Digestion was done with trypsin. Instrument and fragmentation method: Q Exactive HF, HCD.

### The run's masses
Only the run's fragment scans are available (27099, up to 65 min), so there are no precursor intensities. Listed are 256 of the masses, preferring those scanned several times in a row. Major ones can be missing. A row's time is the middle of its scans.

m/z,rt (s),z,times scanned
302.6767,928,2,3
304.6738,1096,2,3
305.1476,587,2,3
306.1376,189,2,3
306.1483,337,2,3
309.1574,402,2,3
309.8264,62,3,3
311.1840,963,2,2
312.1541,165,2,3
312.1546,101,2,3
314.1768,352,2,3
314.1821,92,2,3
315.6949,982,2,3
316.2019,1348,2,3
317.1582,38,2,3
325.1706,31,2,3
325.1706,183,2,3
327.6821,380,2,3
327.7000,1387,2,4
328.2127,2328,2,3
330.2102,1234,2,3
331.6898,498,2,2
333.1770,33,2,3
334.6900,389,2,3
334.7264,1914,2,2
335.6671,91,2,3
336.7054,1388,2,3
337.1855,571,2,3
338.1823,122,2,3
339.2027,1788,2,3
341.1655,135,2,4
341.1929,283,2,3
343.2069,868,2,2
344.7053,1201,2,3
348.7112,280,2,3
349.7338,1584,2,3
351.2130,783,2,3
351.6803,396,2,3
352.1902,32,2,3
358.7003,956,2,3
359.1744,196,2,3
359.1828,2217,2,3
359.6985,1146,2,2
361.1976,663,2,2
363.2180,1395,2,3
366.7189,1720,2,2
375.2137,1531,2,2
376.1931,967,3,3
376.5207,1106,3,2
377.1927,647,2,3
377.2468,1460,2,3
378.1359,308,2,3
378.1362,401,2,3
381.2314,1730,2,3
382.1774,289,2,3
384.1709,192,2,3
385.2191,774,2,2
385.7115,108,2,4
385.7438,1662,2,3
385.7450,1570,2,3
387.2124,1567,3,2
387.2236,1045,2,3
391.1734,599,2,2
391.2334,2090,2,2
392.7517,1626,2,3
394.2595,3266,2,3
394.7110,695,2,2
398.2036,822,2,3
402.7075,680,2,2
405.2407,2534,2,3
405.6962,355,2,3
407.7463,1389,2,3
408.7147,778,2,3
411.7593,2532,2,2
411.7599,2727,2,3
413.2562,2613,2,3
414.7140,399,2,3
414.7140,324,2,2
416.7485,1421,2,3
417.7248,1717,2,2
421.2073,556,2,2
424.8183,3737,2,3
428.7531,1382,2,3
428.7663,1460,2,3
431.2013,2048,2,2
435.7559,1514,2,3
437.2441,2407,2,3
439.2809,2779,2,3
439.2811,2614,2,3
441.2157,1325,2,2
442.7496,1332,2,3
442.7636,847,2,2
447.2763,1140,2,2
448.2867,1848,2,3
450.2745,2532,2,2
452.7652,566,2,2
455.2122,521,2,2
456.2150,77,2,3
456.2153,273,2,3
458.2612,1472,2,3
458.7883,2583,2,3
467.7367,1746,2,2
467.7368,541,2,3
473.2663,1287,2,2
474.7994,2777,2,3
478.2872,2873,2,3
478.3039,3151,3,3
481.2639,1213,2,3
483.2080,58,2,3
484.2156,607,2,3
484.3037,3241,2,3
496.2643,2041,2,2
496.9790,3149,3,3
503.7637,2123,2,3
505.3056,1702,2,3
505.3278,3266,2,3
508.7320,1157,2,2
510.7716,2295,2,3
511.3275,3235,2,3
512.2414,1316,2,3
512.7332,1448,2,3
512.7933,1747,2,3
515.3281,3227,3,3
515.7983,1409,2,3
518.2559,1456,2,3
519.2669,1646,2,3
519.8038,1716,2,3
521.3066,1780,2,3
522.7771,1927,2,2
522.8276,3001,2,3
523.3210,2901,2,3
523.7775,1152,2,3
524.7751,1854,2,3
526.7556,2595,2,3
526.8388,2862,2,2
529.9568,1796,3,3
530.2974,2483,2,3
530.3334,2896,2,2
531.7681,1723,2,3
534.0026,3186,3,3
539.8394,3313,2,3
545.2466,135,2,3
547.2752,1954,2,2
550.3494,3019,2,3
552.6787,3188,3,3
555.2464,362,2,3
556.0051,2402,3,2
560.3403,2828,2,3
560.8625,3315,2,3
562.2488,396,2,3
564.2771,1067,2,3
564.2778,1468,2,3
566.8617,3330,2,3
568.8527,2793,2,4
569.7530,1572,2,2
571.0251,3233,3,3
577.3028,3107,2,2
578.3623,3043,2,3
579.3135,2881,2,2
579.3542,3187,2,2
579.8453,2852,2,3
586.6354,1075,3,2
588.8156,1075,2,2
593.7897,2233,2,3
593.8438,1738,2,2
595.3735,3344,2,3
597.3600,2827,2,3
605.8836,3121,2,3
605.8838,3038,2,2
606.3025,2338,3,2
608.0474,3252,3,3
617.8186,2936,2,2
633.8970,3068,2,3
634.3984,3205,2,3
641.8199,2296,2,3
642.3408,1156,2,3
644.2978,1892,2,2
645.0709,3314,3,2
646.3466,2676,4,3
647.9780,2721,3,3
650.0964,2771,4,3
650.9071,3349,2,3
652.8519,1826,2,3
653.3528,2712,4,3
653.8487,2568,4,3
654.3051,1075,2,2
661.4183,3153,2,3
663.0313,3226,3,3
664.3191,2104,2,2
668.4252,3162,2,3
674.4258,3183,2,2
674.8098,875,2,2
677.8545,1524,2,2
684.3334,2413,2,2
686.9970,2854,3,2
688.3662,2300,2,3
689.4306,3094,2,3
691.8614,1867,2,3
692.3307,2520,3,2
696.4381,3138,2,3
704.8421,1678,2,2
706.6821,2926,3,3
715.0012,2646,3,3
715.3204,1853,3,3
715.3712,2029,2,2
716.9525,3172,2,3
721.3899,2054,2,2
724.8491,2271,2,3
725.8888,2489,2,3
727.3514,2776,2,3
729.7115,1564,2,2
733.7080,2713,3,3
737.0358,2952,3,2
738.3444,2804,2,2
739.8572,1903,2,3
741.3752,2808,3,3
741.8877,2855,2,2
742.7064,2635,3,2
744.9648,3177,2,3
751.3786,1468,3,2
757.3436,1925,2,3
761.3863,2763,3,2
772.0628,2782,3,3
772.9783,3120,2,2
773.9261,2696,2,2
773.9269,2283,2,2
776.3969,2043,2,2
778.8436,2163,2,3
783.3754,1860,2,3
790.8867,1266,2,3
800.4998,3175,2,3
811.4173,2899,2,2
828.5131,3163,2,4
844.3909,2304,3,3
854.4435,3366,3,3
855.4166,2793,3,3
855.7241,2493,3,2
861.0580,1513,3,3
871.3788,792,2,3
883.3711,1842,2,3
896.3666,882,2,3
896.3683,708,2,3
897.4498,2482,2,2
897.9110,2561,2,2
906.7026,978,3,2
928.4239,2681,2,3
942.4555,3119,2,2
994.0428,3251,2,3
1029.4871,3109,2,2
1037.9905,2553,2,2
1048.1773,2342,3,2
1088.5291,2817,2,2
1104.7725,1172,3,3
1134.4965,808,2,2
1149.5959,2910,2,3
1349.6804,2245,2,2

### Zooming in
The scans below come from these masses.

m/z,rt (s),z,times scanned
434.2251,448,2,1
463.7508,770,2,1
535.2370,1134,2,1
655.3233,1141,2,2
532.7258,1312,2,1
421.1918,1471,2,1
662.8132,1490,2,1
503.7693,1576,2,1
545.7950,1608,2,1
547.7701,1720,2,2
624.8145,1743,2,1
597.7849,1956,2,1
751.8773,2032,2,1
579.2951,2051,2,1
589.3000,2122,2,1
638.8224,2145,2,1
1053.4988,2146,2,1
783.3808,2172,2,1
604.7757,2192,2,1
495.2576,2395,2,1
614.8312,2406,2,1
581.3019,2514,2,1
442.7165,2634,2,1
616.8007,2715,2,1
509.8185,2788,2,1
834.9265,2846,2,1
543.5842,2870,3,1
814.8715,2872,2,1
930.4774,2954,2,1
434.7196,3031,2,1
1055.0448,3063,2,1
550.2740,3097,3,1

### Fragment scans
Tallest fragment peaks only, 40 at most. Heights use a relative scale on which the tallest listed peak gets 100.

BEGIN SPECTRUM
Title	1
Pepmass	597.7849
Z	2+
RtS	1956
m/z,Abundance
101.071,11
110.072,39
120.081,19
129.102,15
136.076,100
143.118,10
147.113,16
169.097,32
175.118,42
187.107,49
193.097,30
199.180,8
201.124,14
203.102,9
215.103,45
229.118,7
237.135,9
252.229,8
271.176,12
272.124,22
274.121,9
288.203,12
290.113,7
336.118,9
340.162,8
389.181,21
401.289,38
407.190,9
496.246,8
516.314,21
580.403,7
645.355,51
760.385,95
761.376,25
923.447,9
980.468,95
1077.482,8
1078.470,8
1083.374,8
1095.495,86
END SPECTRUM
Marked peaks: y1 = 175.118, y2 = 288.203, y3 = 401.289, y4 = 516.314, y5 = 645.355, y6 = 760.385, y7 = 923.447, y8 = 980.468, y9 = 1095.495, b2 = 215.103, b3 = 272.124, y2-NH3 = 271.176, y9-H2O = 1077.482, y9-NH3 = 1078.470, a2 = 187.107, internal-DI-CO = 201.124, internal-DI = 229.118, internal-DGY = 336.118, imm. Y = 136.076
Candidate sequences:
1. VDGYDEDILR (confidence 99%)

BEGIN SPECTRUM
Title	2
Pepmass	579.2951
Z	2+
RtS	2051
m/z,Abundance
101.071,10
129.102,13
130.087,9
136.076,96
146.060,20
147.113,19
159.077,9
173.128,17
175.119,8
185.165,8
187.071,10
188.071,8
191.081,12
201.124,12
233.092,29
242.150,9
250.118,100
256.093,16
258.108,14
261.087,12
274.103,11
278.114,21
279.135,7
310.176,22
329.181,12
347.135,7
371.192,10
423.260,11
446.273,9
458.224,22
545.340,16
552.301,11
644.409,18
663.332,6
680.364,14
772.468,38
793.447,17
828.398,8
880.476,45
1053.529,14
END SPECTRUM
Marked peaks: y1 = 147.113, y2 = 310.176, y3 = 423.260, y4 = 552.301, y5 = 680.364, y6 = 793.447, y7 = 880.476, b2 = 278.114, y1-H2O = 129.102, y1-NH3 = 130.087, y5-NH3 = 663.332, b2-NH3 = 261.087, b3-H2O = 347.135, a2 = 250.118, internal-SL-CO = 173.128, internal-SL = 201.124, internal-LQ = 242.150, internal-QE = 258.108, internal-SLQ = 329.181, internal-LQE = 371.192, internal-SLQE = 458.224, imm. Q = 101.071, imm. Y = 136.076
Candidate sequences:
1. NYSLQEIYK (confidence 99%)

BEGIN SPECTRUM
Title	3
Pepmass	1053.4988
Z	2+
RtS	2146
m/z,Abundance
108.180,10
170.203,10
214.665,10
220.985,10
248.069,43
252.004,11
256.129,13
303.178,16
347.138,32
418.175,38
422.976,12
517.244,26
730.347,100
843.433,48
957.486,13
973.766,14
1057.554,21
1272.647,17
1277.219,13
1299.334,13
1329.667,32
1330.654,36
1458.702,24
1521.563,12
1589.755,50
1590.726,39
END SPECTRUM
Marked peaks: y3 = 303.178, y7 = 730.347, y8 = 843.433, y10 = 1057.554, y13 = 1272.647, y14 = 1329.667, y15 = 1458.702, y16 = 1589.755, b2 = 248.069, b3 = 347.138, b4 = 418.175, b5 = 517.244
Candidate sequences:
1. SC(+57.02)VAVMEGGSATIIPNSEGAR (confidence 99%)

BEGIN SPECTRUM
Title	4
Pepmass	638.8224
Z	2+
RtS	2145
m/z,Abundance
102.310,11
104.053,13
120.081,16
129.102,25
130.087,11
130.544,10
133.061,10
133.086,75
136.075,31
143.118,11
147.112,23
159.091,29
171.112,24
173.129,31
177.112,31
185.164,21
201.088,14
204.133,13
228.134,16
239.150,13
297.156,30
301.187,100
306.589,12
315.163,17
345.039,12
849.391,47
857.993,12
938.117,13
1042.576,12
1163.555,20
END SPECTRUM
Marked peaks: y1 = 147.112, y2 = 204.133, y3 = 301.187, y8 = 849.391, y12 = 1163.555, b2 = 171.112, b3 = 228.134, b4 = 315.163, y1-H2O = 129.102, y1-NH3 = 130.087, b4-H2O = 297.156, a2 = 143.118, imm. M = 104.053, imm. W = 159.091
Candidate sequences:
1. LGGSIGMSSWPGK (confidence 99%)

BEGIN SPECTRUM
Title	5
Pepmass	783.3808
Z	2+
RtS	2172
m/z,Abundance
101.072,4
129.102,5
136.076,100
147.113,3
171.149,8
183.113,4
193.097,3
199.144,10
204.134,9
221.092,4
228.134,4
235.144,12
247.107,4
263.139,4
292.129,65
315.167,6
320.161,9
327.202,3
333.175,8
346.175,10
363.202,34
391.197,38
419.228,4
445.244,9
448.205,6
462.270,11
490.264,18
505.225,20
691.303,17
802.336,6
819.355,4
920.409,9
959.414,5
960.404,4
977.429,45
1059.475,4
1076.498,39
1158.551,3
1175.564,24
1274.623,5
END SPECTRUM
Marked peaks: y1 = 147.113, y2 = 204.134, y3 = 333.175, y4 = 448.205, y5 = 505.225, y6 = 691.303, y7 = 819.355, y8 = 920.409, y9 = 977.429, y10 = 1076.498, y11 = 1175.564, y12 = 1274.623, b3 = 292.129, b4 = 391.197, b5 = 490.264, y1-H2O = 129.102, y3-H2O = 315.167, y7-NH3 = 802.336, y9-H2O = 959.414, y9-NH3 = 960.404, y10-NH3 = 1059.475, y11-NH3 = 1158.551, a2 = 101.072, a4 = 363.202, a5 = 462.270, internal-VV-CO = 171.149, internal-GY-CO = 193.097, internal-VV = 199.144, internal-GY = 221.092, internal-YV-CO = 235.144, internal-YV = 263.139, internal-GYV = 320.161, internal-GYVV = 419.228, imm. Y = 136.076
Candidate sequences:
1. AGYVVVGTQWGDEGK (confidence 99%)

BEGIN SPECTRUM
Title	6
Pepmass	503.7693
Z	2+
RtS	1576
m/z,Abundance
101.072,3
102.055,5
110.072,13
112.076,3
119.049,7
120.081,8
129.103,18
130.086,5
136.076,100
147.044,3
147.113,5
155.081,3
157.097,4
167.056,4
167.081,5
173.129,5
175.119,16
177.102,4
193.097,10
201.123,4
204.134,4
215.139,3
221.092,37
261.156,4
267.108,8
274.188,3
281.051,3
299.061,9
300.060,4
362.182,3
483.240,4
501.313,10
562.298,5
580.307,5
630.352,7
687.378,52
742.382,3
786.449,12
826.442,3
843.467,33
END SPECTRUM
Marked peaks: y1 = 175.119, y2 = 274.188, y4 = 501.313, y5 = 630.352, y6 = 687.378, y7 = 786.449, y8 = 843.467, b2 = 221.092, y8-NH3 = 826.442, a2 = 193.097, internal-GV-CO = 129.103, internal-GV = 157.097, imm. E = 102.055, imm. Y = 136.076
Candidate sequences:
1. YGVGENLVR (confidence 99%)

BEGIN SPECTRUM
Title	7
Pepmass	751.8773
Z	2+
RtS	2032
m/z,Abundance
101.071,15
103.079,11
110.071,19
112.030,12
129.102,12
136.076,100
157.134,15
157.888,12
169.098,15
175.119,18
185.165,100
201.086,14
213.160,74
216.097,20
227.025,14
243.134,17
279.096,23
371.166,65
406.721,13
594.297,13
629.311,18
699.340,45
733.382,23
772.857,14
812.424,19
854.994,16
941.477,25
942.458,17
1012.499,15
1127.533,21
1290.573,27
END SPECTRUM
Marked peaks: none made
Candidate sequences: none found

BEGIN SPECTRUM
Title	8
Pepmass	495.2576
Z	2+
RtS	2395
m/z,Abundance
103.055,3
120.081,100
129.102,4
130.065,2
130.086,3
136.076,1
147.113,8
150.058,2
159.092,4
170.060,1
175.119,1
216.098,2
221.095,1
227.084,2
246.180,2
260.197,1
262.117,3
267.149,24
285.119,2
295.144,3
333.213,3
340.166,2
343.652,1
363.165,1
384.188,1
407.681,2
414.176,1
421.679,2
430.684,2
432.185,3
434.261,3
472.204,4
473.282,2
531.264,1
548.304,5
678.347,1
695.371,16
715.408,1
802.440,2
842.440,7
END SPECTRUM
Marked peaks: y1 = 147.113, y2 = 246.180, y3 = 333.213, y4 = 434.261, y5 = 548.304, y6 = 695.371, y7 = 842.440, b2 = 295.144, y1-H2O = 129.102, y1-NH3 = 130.086, y6-NH3 = 678.347, a2 = 267.149, internal-NT = 216.098, internal-FN = 262.117, internal-FNT = 363.165, imm. F = 120.081
Candidate sequences:
1. FFFNTSVK (confidence 99%)

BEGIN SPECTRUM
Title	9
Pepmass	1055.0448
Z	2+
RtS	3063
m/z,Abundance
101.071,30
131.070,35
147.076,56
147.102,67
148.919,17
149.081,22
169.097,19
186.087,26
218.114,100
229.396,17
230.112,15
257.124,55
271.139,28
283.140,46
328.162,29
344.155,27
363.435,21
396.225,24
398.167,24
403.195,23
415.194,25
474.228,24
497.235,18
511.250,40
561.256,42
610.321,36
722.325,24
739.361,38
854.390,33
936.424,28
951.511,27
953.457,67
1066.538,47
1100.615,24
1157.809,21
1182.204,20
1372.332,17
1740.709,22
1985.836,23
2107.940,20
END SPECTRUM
Marked peaks: y1 = 147.076, y2 = 218.114, y4 = 403.195, y5 = 474.228, y6 = 561.256, b5 = 497.235, b6 = 610.321, b8 = 854.390, b9 = 953.457, b10 = 1066.538, y3-H2O = 328.162, b9-NH3 = 936.424, internal-AGQ = 257.124, internal-VGN = 271.139, internal-PAN = 283.140, internal-SAGQ = 344.155, internal-PANI = 396.225, internal-DPAN = 398.167, internal-PANID = 511.250, imm. Q = 101.071
Candidate sequences:
1. VDPANIDEVIVGNVLSAGQAQ (confidence 98%)

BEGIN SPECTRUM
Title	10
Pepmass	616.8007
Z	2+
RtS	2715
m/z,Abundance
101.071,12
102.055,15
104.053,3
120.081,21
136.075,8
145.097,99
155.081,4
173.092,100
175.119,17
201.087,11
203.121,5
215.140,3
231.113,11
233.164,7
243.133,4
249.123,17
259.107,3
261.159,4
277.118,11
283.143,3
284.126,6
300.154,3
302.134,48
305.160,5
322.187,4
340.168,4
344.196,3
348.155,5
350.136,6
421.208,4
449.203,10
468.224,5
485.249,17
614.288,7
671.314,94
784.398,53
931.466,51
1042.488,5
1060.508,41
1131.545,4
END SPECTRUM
Marked peaks: y1 = 175.119, y2 = 322.187, y3 = 485.249, y4 = 614.288, y5 = 671.314, y6 = 784.398, y7 = 931.466, y8 = 1060.508, y9 = 1131.545, b2 = 173.092, b3 = 302.134, b4 = 449.203, y2-NH3 = 305.160, y3-NH3 = 468.224, y8-H2O = 1042.488, b2-H2O = 155.081, b3-H2O = 284.126, a2 = 145.097, a4 = 421.208, internal-AE = 201.087, internal-FI-CO = 233.164, internal-EF-CO = 249.123, internal-EF-H2O = 259.107, internal-FI = 261.159, internal-EF = 277.118, internal-IGE = 300.154, internal-AEF = 348.155, internal-GEY = 350.136, imm. E = 102.055, imm. F = 120.081, imm. Y = 136.075
Candidate sequences:
1. TAEFIGEYFR (confidence 99%)

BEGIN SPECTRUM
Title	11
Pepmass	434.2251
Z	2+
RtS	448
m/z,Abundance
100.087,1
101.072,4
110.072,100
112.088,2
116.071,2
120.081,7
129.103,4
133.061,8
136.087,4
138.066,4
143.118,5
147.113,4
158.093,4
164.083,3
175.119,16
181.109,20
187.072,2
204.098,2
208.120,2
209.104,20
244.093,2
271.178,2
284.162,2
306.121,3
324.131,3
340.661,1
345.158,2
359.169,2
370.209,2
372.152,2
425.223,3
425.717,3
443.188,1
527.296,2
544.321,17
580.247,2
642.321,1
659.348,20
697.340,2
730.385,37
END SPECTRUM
Marked peaks: y1 = 175.119, y4 = 544.321, y5 = 659.348, y6 = 730.385, b2 = 209.104, b3 = 324.131, b5 = 580.247, y1-NH3 = 158.093, y2-NH3 = 271.178, y4-NH3 = 527.296, y5-NH3 = 642.321, b3-H2O = 306.121, a2 = 181.109, prec-H2O(2+) = 425.223, prec-NH3(2+) = 425.717, internal-AD = 187.072, internal-DQ = 244.093, internal-QQI = 370.209, internal-DQQ = 372.152, internal-ADQQ = 443.188, imm. Q = 101.072, imm. H = 110.072, imm. R-NH3 = 112.088
Candidate sequences:
1. HADQQIR (confidence 99%)

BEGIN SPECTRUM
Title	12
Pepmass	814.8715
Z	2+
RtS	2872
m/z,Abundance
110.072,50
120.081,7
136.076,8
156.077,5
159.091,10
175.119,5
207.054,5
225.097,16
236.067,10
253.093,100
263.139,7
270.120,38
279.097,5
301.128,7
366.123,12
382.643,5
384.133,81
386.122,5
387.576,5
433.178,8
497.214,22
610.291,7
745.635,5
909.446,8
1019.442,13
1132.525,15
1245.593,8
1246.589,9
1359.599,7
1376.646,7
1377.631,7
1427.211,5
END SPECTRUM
Marked peaks: y2 = 270.120, y3 = 433.178, y9 = 1019.442, y10 = 1132.525, y11 = 1245.593, y12 = 1376.646, b2 = 253.093, b3 = 384.133, b4 = 497.214, b5 = 610.291, b8 = 909.446, b12 = 1359.599, b3-H2O = 366.123, a2 = 225.097, internal-YH = 301.128, imm. H = 110.072, imm. Y = 136.076, y11+i = 1246.589
Candidate sequences:
1. DHMILDALTDAYHN (confidence 99%)

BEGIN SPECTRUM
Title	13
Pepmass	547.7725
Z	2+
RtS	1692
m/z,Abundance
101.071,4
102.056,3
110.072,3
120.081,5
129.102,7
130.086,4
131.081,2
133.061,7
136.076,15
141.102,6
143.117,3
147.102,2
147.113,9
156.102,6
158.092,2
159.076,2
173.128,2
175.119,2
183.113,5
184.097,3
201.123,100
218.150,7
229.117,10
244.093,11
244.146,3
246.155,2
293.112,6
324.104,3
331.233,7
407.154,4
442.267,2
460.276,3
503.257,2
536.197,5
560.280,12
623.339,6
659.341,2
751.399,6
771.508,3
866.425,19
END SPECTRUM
Marked peaks: y1 = 147.113, y2 = 218.150, y3 = 331.233, y4 = 460.276, y5 = 623.339, y6 = 751.399, y7 = 866.425, b2 = 229.117, y1-H2O = 129.102, y1-NH3 = 130.086, y4-H2O = 442.267, a2 = 201.123, internal-DQ = 244.093, internal-YE = 293.112, internal-DQY = 407.154, internal-DQYE = 536.197, imm. Q = 101.071, imm. E = 102.056, imm. Y = 136.076
Candidate sequences:
1. DIDQYELAK (confidence 99%)

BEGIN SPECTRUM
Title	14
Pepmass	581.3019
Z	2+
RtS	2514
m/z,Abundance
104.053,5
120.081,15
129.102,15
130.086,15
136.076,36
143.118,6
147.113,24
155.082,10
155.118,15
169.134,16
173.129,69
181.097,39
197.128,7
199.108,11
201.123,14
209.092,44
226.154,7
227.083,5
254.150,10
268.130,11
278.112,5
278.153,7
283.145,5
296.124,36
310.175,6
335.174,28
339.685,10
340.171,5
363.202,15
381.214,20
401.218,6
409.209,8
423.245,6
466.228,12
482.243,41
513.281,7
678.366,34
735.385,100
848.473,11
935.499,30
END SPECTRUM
Marked peaks: y1 = 147.113, y2 = 278.153, y3 = 335.174, y4 = 482.243, y6 = 678.366, y6(2+) = 339.685, y7 = 735.385, y8 = 848.473, y9 = 935.499, y1-H2O = 129.102, y1-NH3 = 130.086, b2-H2O = 209.092, b3-H2O = 296.124, b4-H2O = 409.209, b5-H2O = 466.228, a2 = 199.108, internal-GP = 155.082, internal-PV-CO = 169.134, internal-SL-CO = 173.129, internal-PV = 197.128, internal-SL = 201.123, internal-GPV = 254.150, internal-GPVF = 401.218, imm. M = 104.053, imm. F = 120.081
Candidate sequences:
1. EPSLGPVFGMK (confidence 99%)

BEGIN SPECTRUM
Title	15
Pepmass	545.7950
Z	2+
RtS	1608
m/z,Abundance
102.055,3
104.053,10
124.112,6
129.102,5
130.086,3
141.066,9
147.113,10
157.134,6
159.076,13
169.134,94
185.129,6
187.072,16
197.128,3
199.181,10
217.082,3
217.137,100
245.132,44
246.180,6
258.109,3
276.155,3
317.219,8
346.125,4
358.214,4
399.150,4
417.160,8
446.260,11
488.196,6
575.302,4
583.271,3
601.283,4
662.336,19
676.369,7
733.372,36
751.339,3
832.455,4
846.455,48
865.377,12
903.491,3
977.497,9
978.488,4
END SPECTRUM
Marked peaks: y1 = 147.113, y2 = 246.180, y3 = 317.219, y4 = 446.260, y5 = 575.302, y6 = 662.336, y7 = 733.372, y8 = 846.455, y9 = 977.497, b2 = 245.132, b3 = 358.214, y1-H2O = 129.102, y1-NH3 = 130.086, a2 = 217.137, internal-AS-H2O = 141.066, internal-LA-CO = 157.134, internal-AS = 159.076, internal-LA = 185.129, internal-SE = 217.082, internal-SEE = 346.125, internal-ASEE = 417.160, imm. E = 102.055, imm. M = 104.053
Candidate sequences:
1. LMLASEEAVK (confidence 99%)

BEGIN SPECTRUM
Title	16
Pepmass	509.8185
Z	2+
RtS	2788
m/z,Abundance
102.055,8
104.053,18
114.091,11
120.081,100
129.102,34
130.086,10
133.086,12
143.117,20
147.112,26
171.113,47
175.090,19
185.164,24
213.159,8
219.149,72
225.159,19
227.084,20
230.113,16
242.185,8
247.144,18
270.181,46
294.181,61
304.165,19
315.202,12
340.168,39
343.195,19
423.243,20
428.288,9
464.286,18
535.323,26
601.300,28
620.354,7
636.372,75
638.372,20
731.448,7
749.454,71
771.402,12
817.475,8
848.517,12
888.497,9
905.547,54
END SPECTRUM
Marked peaks: y1 = 147.112, y2 = 294.181, y4 = 464.286, y5 = 535.323, y6 = 636.372, y7 = 749.454, y8 = 848.517, y9 = 905.547, b2 = 171.113, b3 = 270.181, y1-H2O = 129.102, y1-NH3 = 130.086, y7-H2O = 731.448, a2 = 143.117, a3 = 242.185, internal-VL-CO = 185.164, internal-VL = 213.159, internal-TAG = 230.113, internal-LTAG = 343.195, imm. F = 120.081
Candidate sequences:
1. LGVLTAGIFK (confidence 99%)

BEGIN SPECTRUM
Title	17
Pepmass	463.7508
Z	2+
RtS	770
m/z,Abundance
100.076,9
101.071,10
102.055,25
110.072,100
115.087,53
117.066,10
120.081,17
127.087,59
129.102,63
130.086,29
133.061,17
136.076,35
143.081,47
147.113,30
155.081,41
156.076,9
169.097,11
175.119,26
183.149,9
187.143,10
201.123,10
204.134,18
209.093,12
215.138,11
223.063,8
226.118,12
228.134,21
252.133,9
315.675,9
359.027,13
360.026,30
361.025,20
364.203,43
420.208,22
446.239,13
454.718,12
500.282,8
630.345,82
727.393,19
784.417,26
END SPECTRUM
Marked peaks: y1 = 147.113, y2 = 204.134, y4 = 420.208, y6 = 630.345, y6(2+) = 315.675, y7 = 727.393, y7(2+) = 364.203, y8 = 784.417, b2 = 143.081, y1-H2O = 129.102, y1-NH3 = 130.086, a2 = 115.087, internal-AGP = 226.118, internal-GPP = 252.133, imm. E = 102.055
Candidate sequences:
1. AAGPPISEGK (confidence 99%)

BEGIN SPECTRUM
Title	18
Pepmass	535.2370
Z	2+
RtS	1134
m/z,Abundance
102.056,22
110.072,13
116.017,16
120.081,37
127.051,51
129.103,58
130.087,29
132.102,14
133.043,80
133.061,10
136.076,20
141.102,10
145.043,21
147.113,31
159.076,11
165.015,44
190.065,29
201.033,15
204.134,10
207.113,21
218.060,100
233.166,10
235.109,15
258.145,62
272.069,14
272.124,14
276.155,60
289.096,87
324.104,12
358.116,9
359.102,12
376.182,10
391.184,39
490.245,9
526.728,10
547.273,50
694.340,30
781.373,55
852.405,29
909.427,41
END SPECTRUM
Marked peaks: y1 = 147.113, y2 = 276.155, y3 = 391.184, y4 = 490.245, y5 = 547.273, y6 = 694.340, y7 = 781.373, y8 = 852.405, y9 = 909.427, b2 = 218.060, b3 = 289.096, y1-H2O = 129.103, y1-NH3 = 130.087, y2-H2O = 258.145, b4-H2O = 358.116, a1 = 133.043, a2 = 190.065, internal-AS = 159.076, internal-SF-CO = 207.113, internal-SF = 235.109, internal-GVD = 272.124, imm. E = 102.056, imm. F = 120.081
Candidate sequences:
1. C(+57.02)GASFGVDEK (confidence 99%)

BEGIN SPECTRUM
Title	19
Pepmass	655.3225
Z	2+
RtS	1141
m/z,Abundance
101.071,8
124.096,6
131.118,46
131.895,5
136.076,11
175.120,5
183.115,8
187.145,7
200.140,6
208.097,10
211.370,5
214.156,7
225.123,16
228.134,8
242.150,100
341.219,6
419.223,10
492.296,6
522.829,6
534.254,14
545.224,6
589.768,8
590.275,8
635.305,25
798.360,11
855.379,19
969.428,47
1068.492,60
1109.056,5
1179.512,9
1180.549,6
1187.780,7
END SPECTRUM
Marked peaks: y4 = 419.223, y5 = 534.254, y6 = 635.305, y7 = 798.360, y8 = 855.379, y9 = 969.428, y10 = 1068.492, b2 = 242.150, b3 = 341.219, y11-NH3 = 1179.512, y11-H2O(2+) = 589.768, y11-NH3(2+) = 590.275, b2-NH3 = 225.123, a2 = 214.156, internal-QV-CO = 200.140, internal-QV = 228.134, imm. Q = 101.071, imm. Y = 136.076
Candidate sequences:
1. IQVNGYTDNTGK (confidence 99%)

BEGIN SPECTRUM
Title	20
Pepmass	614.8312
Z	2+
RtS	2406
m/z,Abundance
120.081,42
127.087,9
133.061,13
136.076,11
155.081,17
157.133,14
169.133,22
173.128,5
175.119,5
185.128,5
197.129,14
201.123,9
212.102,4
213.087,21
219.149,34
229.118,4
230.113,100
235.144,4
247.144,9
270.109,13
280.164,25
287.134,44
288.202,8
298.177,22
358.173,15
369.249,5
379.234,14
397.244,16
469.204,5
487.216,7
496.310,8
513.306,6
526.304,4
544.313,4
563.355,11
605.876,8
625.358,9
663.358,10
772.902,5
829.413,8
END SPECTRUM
Marked peaks: y1 = 133.061, y2 = 230.113, y3 = 287.134, y4 = 358.173, y5 = 487.216, b2 = 247.144, b5 = 544.313, y2-H2O = 212.102, y2-NH3 = 213.087, y3-NH3 = 270.109, y5-H2O = 469.204, b5-H2O = 526.304, a2 = 219.149, internal-GP-CO = 127.087, internal-GP = 155.081, internal-VP-CO = 169.133, internal-VT-CO = 173.128, internal-VP = 197.129, internal-VT = 201.123, internal-VE = 229.118, internal-PVT-H2O = 280.164, internal-PVT = 298.177, internal-VPVT = 397.244, internal-PVTVV = 496.310, internal-PVTVVE = 625.358, imm. F = 120.081
Candidate sequences:
1. FVPVTVVEAGPN (confidence 99%)

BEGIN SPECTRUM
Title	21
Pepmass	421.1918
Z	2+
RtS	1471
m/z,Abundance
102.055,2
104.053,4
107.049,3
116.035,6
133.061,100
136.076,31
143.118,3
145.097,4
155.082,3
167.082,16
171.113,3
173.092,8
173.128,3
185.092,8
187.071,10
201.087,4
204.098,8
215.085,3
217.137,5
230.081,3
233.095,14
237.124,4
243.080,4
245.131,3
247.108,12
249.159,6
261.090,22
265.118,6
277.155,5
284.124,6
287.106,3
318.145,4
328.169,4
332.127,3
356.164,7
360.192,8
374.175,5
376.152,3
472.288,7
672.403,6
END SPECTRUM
Marked peaks: y1 = 133.061, y2 = 204.098, b2 = 261.090, b3 = 374.175, y1-NH3 = 116.035, y2-NH3 = 187.071, b2-H2O = 243.080, b3-H2O = 356.164, a1 = 102.055, a2 = 233.095, internal-TA-CO = 145.097, internal-TA-H2O = 155.082, internal-TA = 173.092, internal-MI-CO = 217.137, internal-YT-CO = 237.124, internal-MI = 245.131, internal-YT-H2O = 247.108, internal-IY-CO = 249.159, internal-YT = 265.118, internal-IY = 277.155, imm. M = 104.053, imm. Y = 136.076
Candidate sequences:
1. EMIYTAN (confidence 90%)

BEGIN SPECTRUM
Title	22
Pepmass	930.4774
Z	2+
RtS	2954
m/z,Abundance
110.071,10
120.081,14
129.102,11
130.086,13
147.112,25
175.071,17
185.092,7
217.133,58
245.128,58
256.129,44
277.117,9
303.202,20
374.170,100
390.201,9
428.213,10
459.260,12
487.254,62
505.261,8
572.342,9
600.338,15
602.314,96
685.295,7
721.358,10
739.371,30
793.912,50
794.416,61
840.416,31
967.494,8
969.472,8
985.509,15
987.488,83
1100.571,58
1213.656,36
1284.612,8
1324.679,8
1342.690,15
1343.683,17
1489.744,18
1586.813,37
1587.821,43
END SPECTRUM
Marked peaks: y1 = 147.112, y3 = 303.202, y5 = 505.261, y6 = 602.314, y7 = 739.371, y8 = 840.416, y9 = 987.488, y10 = 1100.571, y11 = 1213.656, y12 = 1342.690, y14 = 1586.813, y14(2+) = 793.912, b2 = 175.071, y1-H2O = 129.102, y1-NH3 = 130.086, y5-H2O = 487.254, y7-H2O = 721.358, y9-H2O = 969.472, y12-H2O = 1324.679, b3-H2O = 256.129, internal-PS = 185.092, internal-PF-CO = 217.133, internal-PF = 245.128, internal-FE = 277.117, internal-PFE = 374.170, internal-FEL = 390.201, internal-PFELI = 600.338, imm. H = 110.071, imm. F = 120.081, y14(2+)+i = 794.416, y12+i = 1343.683, y14+i = 1587.821
Candidate sequences:
1. SSVPFELIFTHPSDGVK (confidence 99%)

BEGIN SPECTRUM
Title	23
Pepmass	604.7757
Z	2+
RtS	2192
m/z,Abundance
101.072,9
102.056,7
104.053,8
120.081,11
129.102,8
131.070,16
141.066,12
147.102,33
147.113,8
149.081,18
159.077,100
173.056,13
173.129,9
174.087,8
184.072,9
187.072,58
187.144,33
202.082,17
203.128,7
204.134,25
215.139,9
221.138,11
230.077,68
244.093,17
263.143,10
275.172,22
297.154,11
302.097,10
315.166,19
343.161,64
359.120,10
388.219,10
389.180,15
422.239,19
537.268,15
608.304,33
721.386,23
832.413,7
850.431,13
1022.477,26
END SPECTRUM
Marked peaks: y1 = 147.113, y2 = 204.134, y3 = 275.172, y4 = 422.239, y5 = 537.268, y6 = 608.304, y7 = 721.386, y8 = 850.431, y10 = 1022.477, b2 = 187.072, b3 = 244.093, b4 = 359.120, y1-H2O = 129.102, y8-H2O = 832.413, a2 = 159.077, internal-GD = 173.056, internal-GDE = 302.097, imm. E = 102.056, imm. F = 120.081
Candidate sequences:
1. DAGDELADFAGK (confidence 99%)

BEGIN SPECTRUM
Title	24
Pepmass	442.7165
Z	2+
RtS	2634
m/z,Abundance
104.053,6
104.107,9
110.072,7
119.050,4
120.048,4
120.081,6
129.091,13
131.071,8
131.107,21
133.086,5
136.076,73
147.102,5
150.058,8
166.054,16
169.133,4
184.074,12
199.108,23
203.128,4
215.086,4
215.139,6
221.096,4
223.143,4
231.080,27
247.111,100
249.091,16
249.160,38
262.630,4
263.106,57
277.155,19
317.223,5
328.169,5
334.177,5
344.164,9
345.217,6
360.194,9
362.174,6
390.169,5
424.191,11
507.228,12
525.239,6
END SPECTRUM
Marked peaks: y1 = 150.058, y2 = 247.111, y3 = 360.194, b2 = 277.155, b3 = 424.191, b4 = 525.239, b4-H2O = 507.228, a2 = 249.160, internal-TL = 215.139, internal-M(+15.99)T-CO = 221.096, internal-M(+15.99)T-H2O = 231.080, internal-M(+15.99)T = 249.091, internal-LM(+15.99)T-H2O = 344.164, internal-LM(+15.99)T = 362.174, imm. M = 104.053, imm. Y = 136.076
Candidate sequences:
1. YLM(+15.99)TLPM (confidence 98%)

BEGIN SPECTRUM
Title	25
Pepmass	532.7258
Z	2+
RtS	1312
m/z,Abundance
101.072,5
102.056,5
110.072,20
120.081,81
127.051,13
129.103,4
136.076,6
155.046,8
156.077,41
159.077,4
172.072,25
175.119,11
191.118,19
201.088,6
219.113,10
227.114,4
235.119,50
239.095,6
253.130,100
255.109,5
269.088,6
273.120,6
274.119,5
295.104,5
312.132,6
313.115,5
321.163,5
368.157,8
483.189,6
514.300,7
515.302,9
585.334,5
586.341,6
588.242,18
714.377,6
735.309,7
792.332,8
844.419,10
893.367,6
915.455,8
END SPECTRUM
Marked peaks: y1 = 156.077, y2 = 253.130, y3 = 368.157, y5 = 588.242, y6 = 735.309, y7 = 792.332, b2 = 172.072, b3 = 273.120, y2-H2O = 235.119, b2-NH3 = 155.046, b3-H2O = 255.109, b4-H2O = 312.132, b4-NH3 = 313.115, internal-TG = 159.077, internal-FGYD = 483.189, imm. H = 110.072, imm. F = 120.081, imm. Y = 136.076
Candidate sequences:
1. GNTGFGYDPH (confidence 99%)

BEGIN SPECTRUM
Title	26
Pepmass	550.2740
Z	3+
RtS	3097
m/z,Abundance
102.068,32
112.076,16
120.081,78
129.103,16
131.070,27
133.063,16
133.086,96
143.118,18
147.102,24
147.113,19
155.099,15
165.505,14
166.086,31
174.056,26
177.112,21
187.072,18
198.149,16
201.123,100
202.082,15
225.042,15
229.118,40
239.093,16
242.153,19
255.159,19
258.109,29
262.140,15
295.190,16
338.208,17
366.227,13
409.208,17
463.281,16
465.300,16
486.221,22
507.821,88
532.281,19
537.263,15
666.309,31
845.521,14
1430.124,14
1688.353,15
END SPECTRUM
Marked peaks: y1 = 147.113, y2 = 262.140, y3 = 409.208, y4 = 537.263, y5 = 666.309, b2 = 229.118, b5 = 486.221, y1-H2O = 129.103, a2 = 201.123, internal-ADA = 258.109, imm. F = 120.081
Candidate sequences:
1. DLADAVLDGIEQFDK (confidence 99%)

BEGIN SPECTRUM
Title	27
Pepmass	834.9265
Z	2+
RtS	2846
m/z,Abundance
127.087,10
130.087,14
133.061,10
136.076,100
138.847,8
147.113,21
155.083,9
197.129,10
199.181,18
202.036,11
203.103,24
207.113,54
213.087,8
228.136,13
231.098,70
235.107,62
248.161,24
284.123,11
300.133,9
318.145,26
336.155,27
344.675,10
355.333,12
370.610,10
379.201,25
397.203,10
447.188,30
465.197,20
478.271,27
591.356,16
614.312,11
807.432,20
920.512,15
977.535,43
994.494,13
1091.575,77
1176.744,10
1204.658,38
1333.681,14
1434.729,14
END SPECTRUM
Marked peaks: y1 = 147.113, y2 = 248.161, y3 = 379.201, y4 = 478.271, y5 = 591.356, y7 = 807.432, y8 = 920.512, y9 = 977.535, y10 = 1091.575, y11 = 1204.658, b2 = 235.107, b3 = 336.155, b4 = 465.197, y1-NH3 = 130.087, b3-H2O = 318.145, b4-H2O = 447.188, a2 = 207.113, internal-TE-CO = 203.103, internal-TE-H2O = 213.087, internal-IN = 228.136, internal-TE = 231.098, imm. Y = 136.076
Candidate sequences:
1. YATEINGLTDIVMTK (confidence 99%)

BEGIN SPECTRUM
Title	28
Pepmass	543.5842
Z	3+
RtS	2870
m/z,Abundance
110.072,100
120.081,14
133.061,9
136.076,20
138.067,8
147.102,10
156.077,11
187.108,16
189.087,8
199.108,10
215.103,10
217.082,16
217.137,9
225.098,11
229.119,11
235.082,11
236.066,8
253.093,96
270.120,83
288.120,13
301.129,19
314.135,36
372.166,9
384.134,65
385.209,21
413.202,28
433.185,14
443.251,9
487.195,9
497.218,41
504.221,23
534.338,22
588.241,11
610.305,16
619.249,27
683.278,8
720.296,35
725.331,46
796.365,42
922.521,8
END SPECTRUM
The same neutral mass as scan 12, in a different charge state and at about the same time. The peaks in common include that scan's b2, b3, b4, b5, y2 and y3.
Marked peaks: y1 = 133.061, y2 = 270.120, y3 = 433.185, y4 = 504.221, y5 = 619.249, y6 = 720.296, b2 = 253.093, b3 = 384.134, b4 = 497.218, b5 = 610.305, b6 = 725.331, b7 = 796.365, y4-NH3 = 487.195, b2-H2O = 235.082, a2 = 225.098, internal-TD-CO = 189.087, internal-TD = 217.082, internal-LD = 229.119, internal-TDA = 288.120, internal-YH = 301.129, internal-AYH = 372.166, imm. H = 110.072, imm. Y = 136.076
Candidate sequences:
1. DHMILDALTDAYHN (confidence 99%)

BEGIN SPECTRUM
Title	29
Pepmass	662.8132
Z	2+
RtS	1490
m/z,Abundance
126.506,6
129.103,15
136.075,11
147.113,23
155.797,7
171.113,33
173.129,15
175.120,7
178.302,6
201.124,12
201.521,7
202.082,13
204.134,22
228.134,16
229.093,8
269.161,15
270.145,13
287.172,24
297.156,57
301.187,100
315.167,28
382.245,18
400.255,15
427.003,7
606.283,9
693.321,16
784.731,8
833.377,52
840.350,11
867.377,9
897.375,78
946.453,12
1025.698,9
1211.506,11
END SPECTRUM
Against scan 4, the neutral mass is about 47.98 Da heavier. Recurring here: that scan's b2, b3, b4, y1, y2 and y3. Moved by the same mass: scan 4's y8 to 897.375.
Marked peaks: y1 = 147.113, y2 = 204.134, y3 = 301.187, y5 = 606.283, y6 = 693.321, y7 = 840.350, y8 = 897.375, b2 = 171.113, b3 = 228.134, b4 = 315.167, y1-H2O = 129.103, y8-CH4SO = 833.377, b4-H2O = 297.156, a4 = 287.172, internal-SI-CO = 173.129, internal-SI = 201.124, internal-GGS = 202.082
Candidate sequences:
1. LGGSIGM(+15.99)SSW(+31.99)PGK (confidence 85%)

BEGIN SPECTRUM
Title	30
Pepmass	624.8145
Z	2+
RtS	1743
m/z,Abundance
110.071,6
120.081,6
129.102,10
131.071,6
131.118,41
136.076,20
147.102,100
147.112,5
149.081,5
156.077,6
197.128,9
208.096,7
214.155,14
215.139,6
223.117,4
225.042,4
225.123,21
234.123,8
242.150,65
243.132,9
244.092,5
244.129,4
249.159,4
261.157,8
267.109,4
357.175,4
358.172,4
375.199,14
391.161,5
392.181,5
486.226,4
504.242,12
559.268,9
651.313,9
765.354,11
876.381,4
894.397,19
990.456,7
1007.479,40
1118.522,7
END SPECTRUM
Marked peaks: y1 = 147.112, y2 = 261.157, y3 = 375.199, y4 = 504.242, y5 = 651.313, y6 = 765.354, y7 = 894.397, y8 = 1007.479, b2 = 242.150, y1-H2O = 129.102, y2-NH3 = 244.129, y3-NH3 = 358.172, y7-H2O = 876.381, y8-NH3 = 990.456, y9-NH3 = 1118.522, y9-H2O(2+) = 559.268, b2-NH3 = 225.123, a2 = 214.155, internal-IE-CO = 215.139, internal-IE = 243.132, internal-EN = 244.092, internal-IEN = 357.175, internal-ENF = 391.161, imm. F = 120.081
Candidate sequences:
1. IQIENFENNK (confidence 99%)

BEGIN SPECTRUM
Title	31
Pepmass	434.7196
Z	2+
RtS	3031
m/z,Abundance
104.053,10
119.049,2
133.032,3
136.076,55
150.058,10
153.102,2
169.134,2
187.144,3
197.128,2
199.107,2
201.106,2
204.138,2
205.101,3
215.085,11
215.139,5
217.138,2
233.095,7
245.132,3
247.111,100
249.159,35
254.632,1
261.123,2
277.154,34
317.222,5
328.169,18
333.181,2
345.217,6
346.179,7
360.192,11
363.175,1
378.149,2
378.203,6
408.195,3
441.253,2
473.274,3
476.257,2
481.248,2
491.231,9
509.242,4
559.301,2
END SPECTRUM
Against scan 24, this peptide measures about 15.99 Da lighter. Recurring here: that scan's b2, y1, y2 and y3. Moved by the same mass: scan 24's b3 to 408.195, b4 to 509.242.
Marked peaks: y1 = 150.058, y2 = 247.111, y3 = 360.192, b2 = 277.154, b3 = 408.195, b4 = 509.242, b4-H2O = 491.231, a2 = 249.159, a4 = 481.248, internal-TL-CO = 187.144, internal-TL-H2O = 197.128, internal-MT-CO = 205.101, internal-MT-H2O = 215.085, internal-TL = 215.139, internal-LM-CO = 217.138, internal-MT = 233.095, internal-LM = 245.132, internal-LMT-H2O = 328.169, internal-LMT = 346.179, imm. M = 104.053, imm. Y = 136.076
Candidate sequences:
1. YLMTLPM (confidence 95%)

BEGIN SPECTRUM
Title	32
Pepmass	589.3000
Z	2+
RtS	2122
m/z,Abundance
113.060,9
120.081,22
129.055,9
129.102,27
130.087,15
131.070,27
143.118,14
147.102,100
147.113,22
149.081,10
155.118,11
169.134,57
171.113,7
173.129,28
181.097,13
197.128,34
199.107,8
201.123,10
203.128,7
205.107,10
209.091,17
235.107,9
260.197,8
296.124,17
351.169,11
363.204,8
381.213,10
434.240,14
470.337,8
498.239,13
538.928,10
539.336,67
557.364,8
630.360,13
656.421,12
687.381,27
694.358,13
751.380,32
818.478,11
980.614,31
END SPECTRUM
Relative to scan 14, the neutral mass is about 16.00 Da heavier. Recurring here: that scan's y1. Shifted by that mass: scan 14's y3 to 351.169, y4 to 498.239, y6 to 694.358, y7 to 751.380.
Marked peaks: y1 = 147.113, y3 = 351.169, y4 = 498.239, y6 = 694.358, y7 = 751.380, y1-H2O = 129.102, y1-NH3 = 130.087, y4-CH4SO = 434.240, y6-CH4SO = 630.360, y7-CH4SO = 687.381, b2-H2O = 209.091, b3-H2O = 296.124, a2 = 199.107, imm. F = 120.081
Candidate sequences:
1. EPSLGPVFGM(+15.99)K (confidence 99%)

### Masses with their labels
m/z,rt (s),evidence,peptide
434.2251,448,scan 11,HADQQIR
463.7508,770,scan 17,AAGPPISEGK
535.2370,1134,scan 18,C(+57.02)GASFGVDEK
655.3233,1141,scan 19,IQVNGYTDNTGK
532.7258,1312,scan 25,GNTGFGYDPH
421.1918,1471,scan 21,EMIYTAN
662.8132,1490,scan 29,LGGSIGM(+15.99)SSW(+31.99)PGK
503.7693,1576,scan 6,YGVGENLVR
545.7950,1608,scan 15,LMLASEEAVK
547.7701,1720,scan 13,DIDQYELAK
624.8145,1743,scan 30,IQIENFENNK
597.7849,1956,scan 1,VDGYDEDILR
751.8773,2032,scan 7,unknown
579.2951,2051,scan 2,NYSLQEIYK
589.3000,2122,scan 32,EPSLGPVFGM(+15.99)K
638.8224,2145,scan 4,LGGSIGMSSWPGK
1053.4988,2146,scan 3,SC(+57.02)VAVMEGGSATIIPNSEGAR
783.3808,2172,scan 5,AGYVVVGTQWGDEGK
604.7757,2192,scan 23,DAGDELADFAGK
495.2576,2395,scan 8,FFFNTSVK
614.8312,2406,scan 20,FVPVTVVEAGPN
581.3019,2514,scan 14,EPSLGPVFGMK
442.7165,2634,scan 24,YLM(+15.99)TLPM
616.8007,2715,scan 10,TAEFIGEYFR
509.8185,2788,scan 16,LGVLTAGIFK
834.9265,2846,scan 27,YATEINGLTDIVMTK
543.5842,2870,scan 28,DHMILDALTDAYHN
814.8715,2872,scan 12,DHMILDALTDAYHN
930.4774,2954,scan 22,SSVPFELIFTHPSDGVK
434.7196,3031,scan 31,YLMTLPM
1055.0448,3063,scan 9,VDPANIDEVIVGNVLSAGQAQ
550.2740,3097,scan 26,DLADAVLDGIEQFDK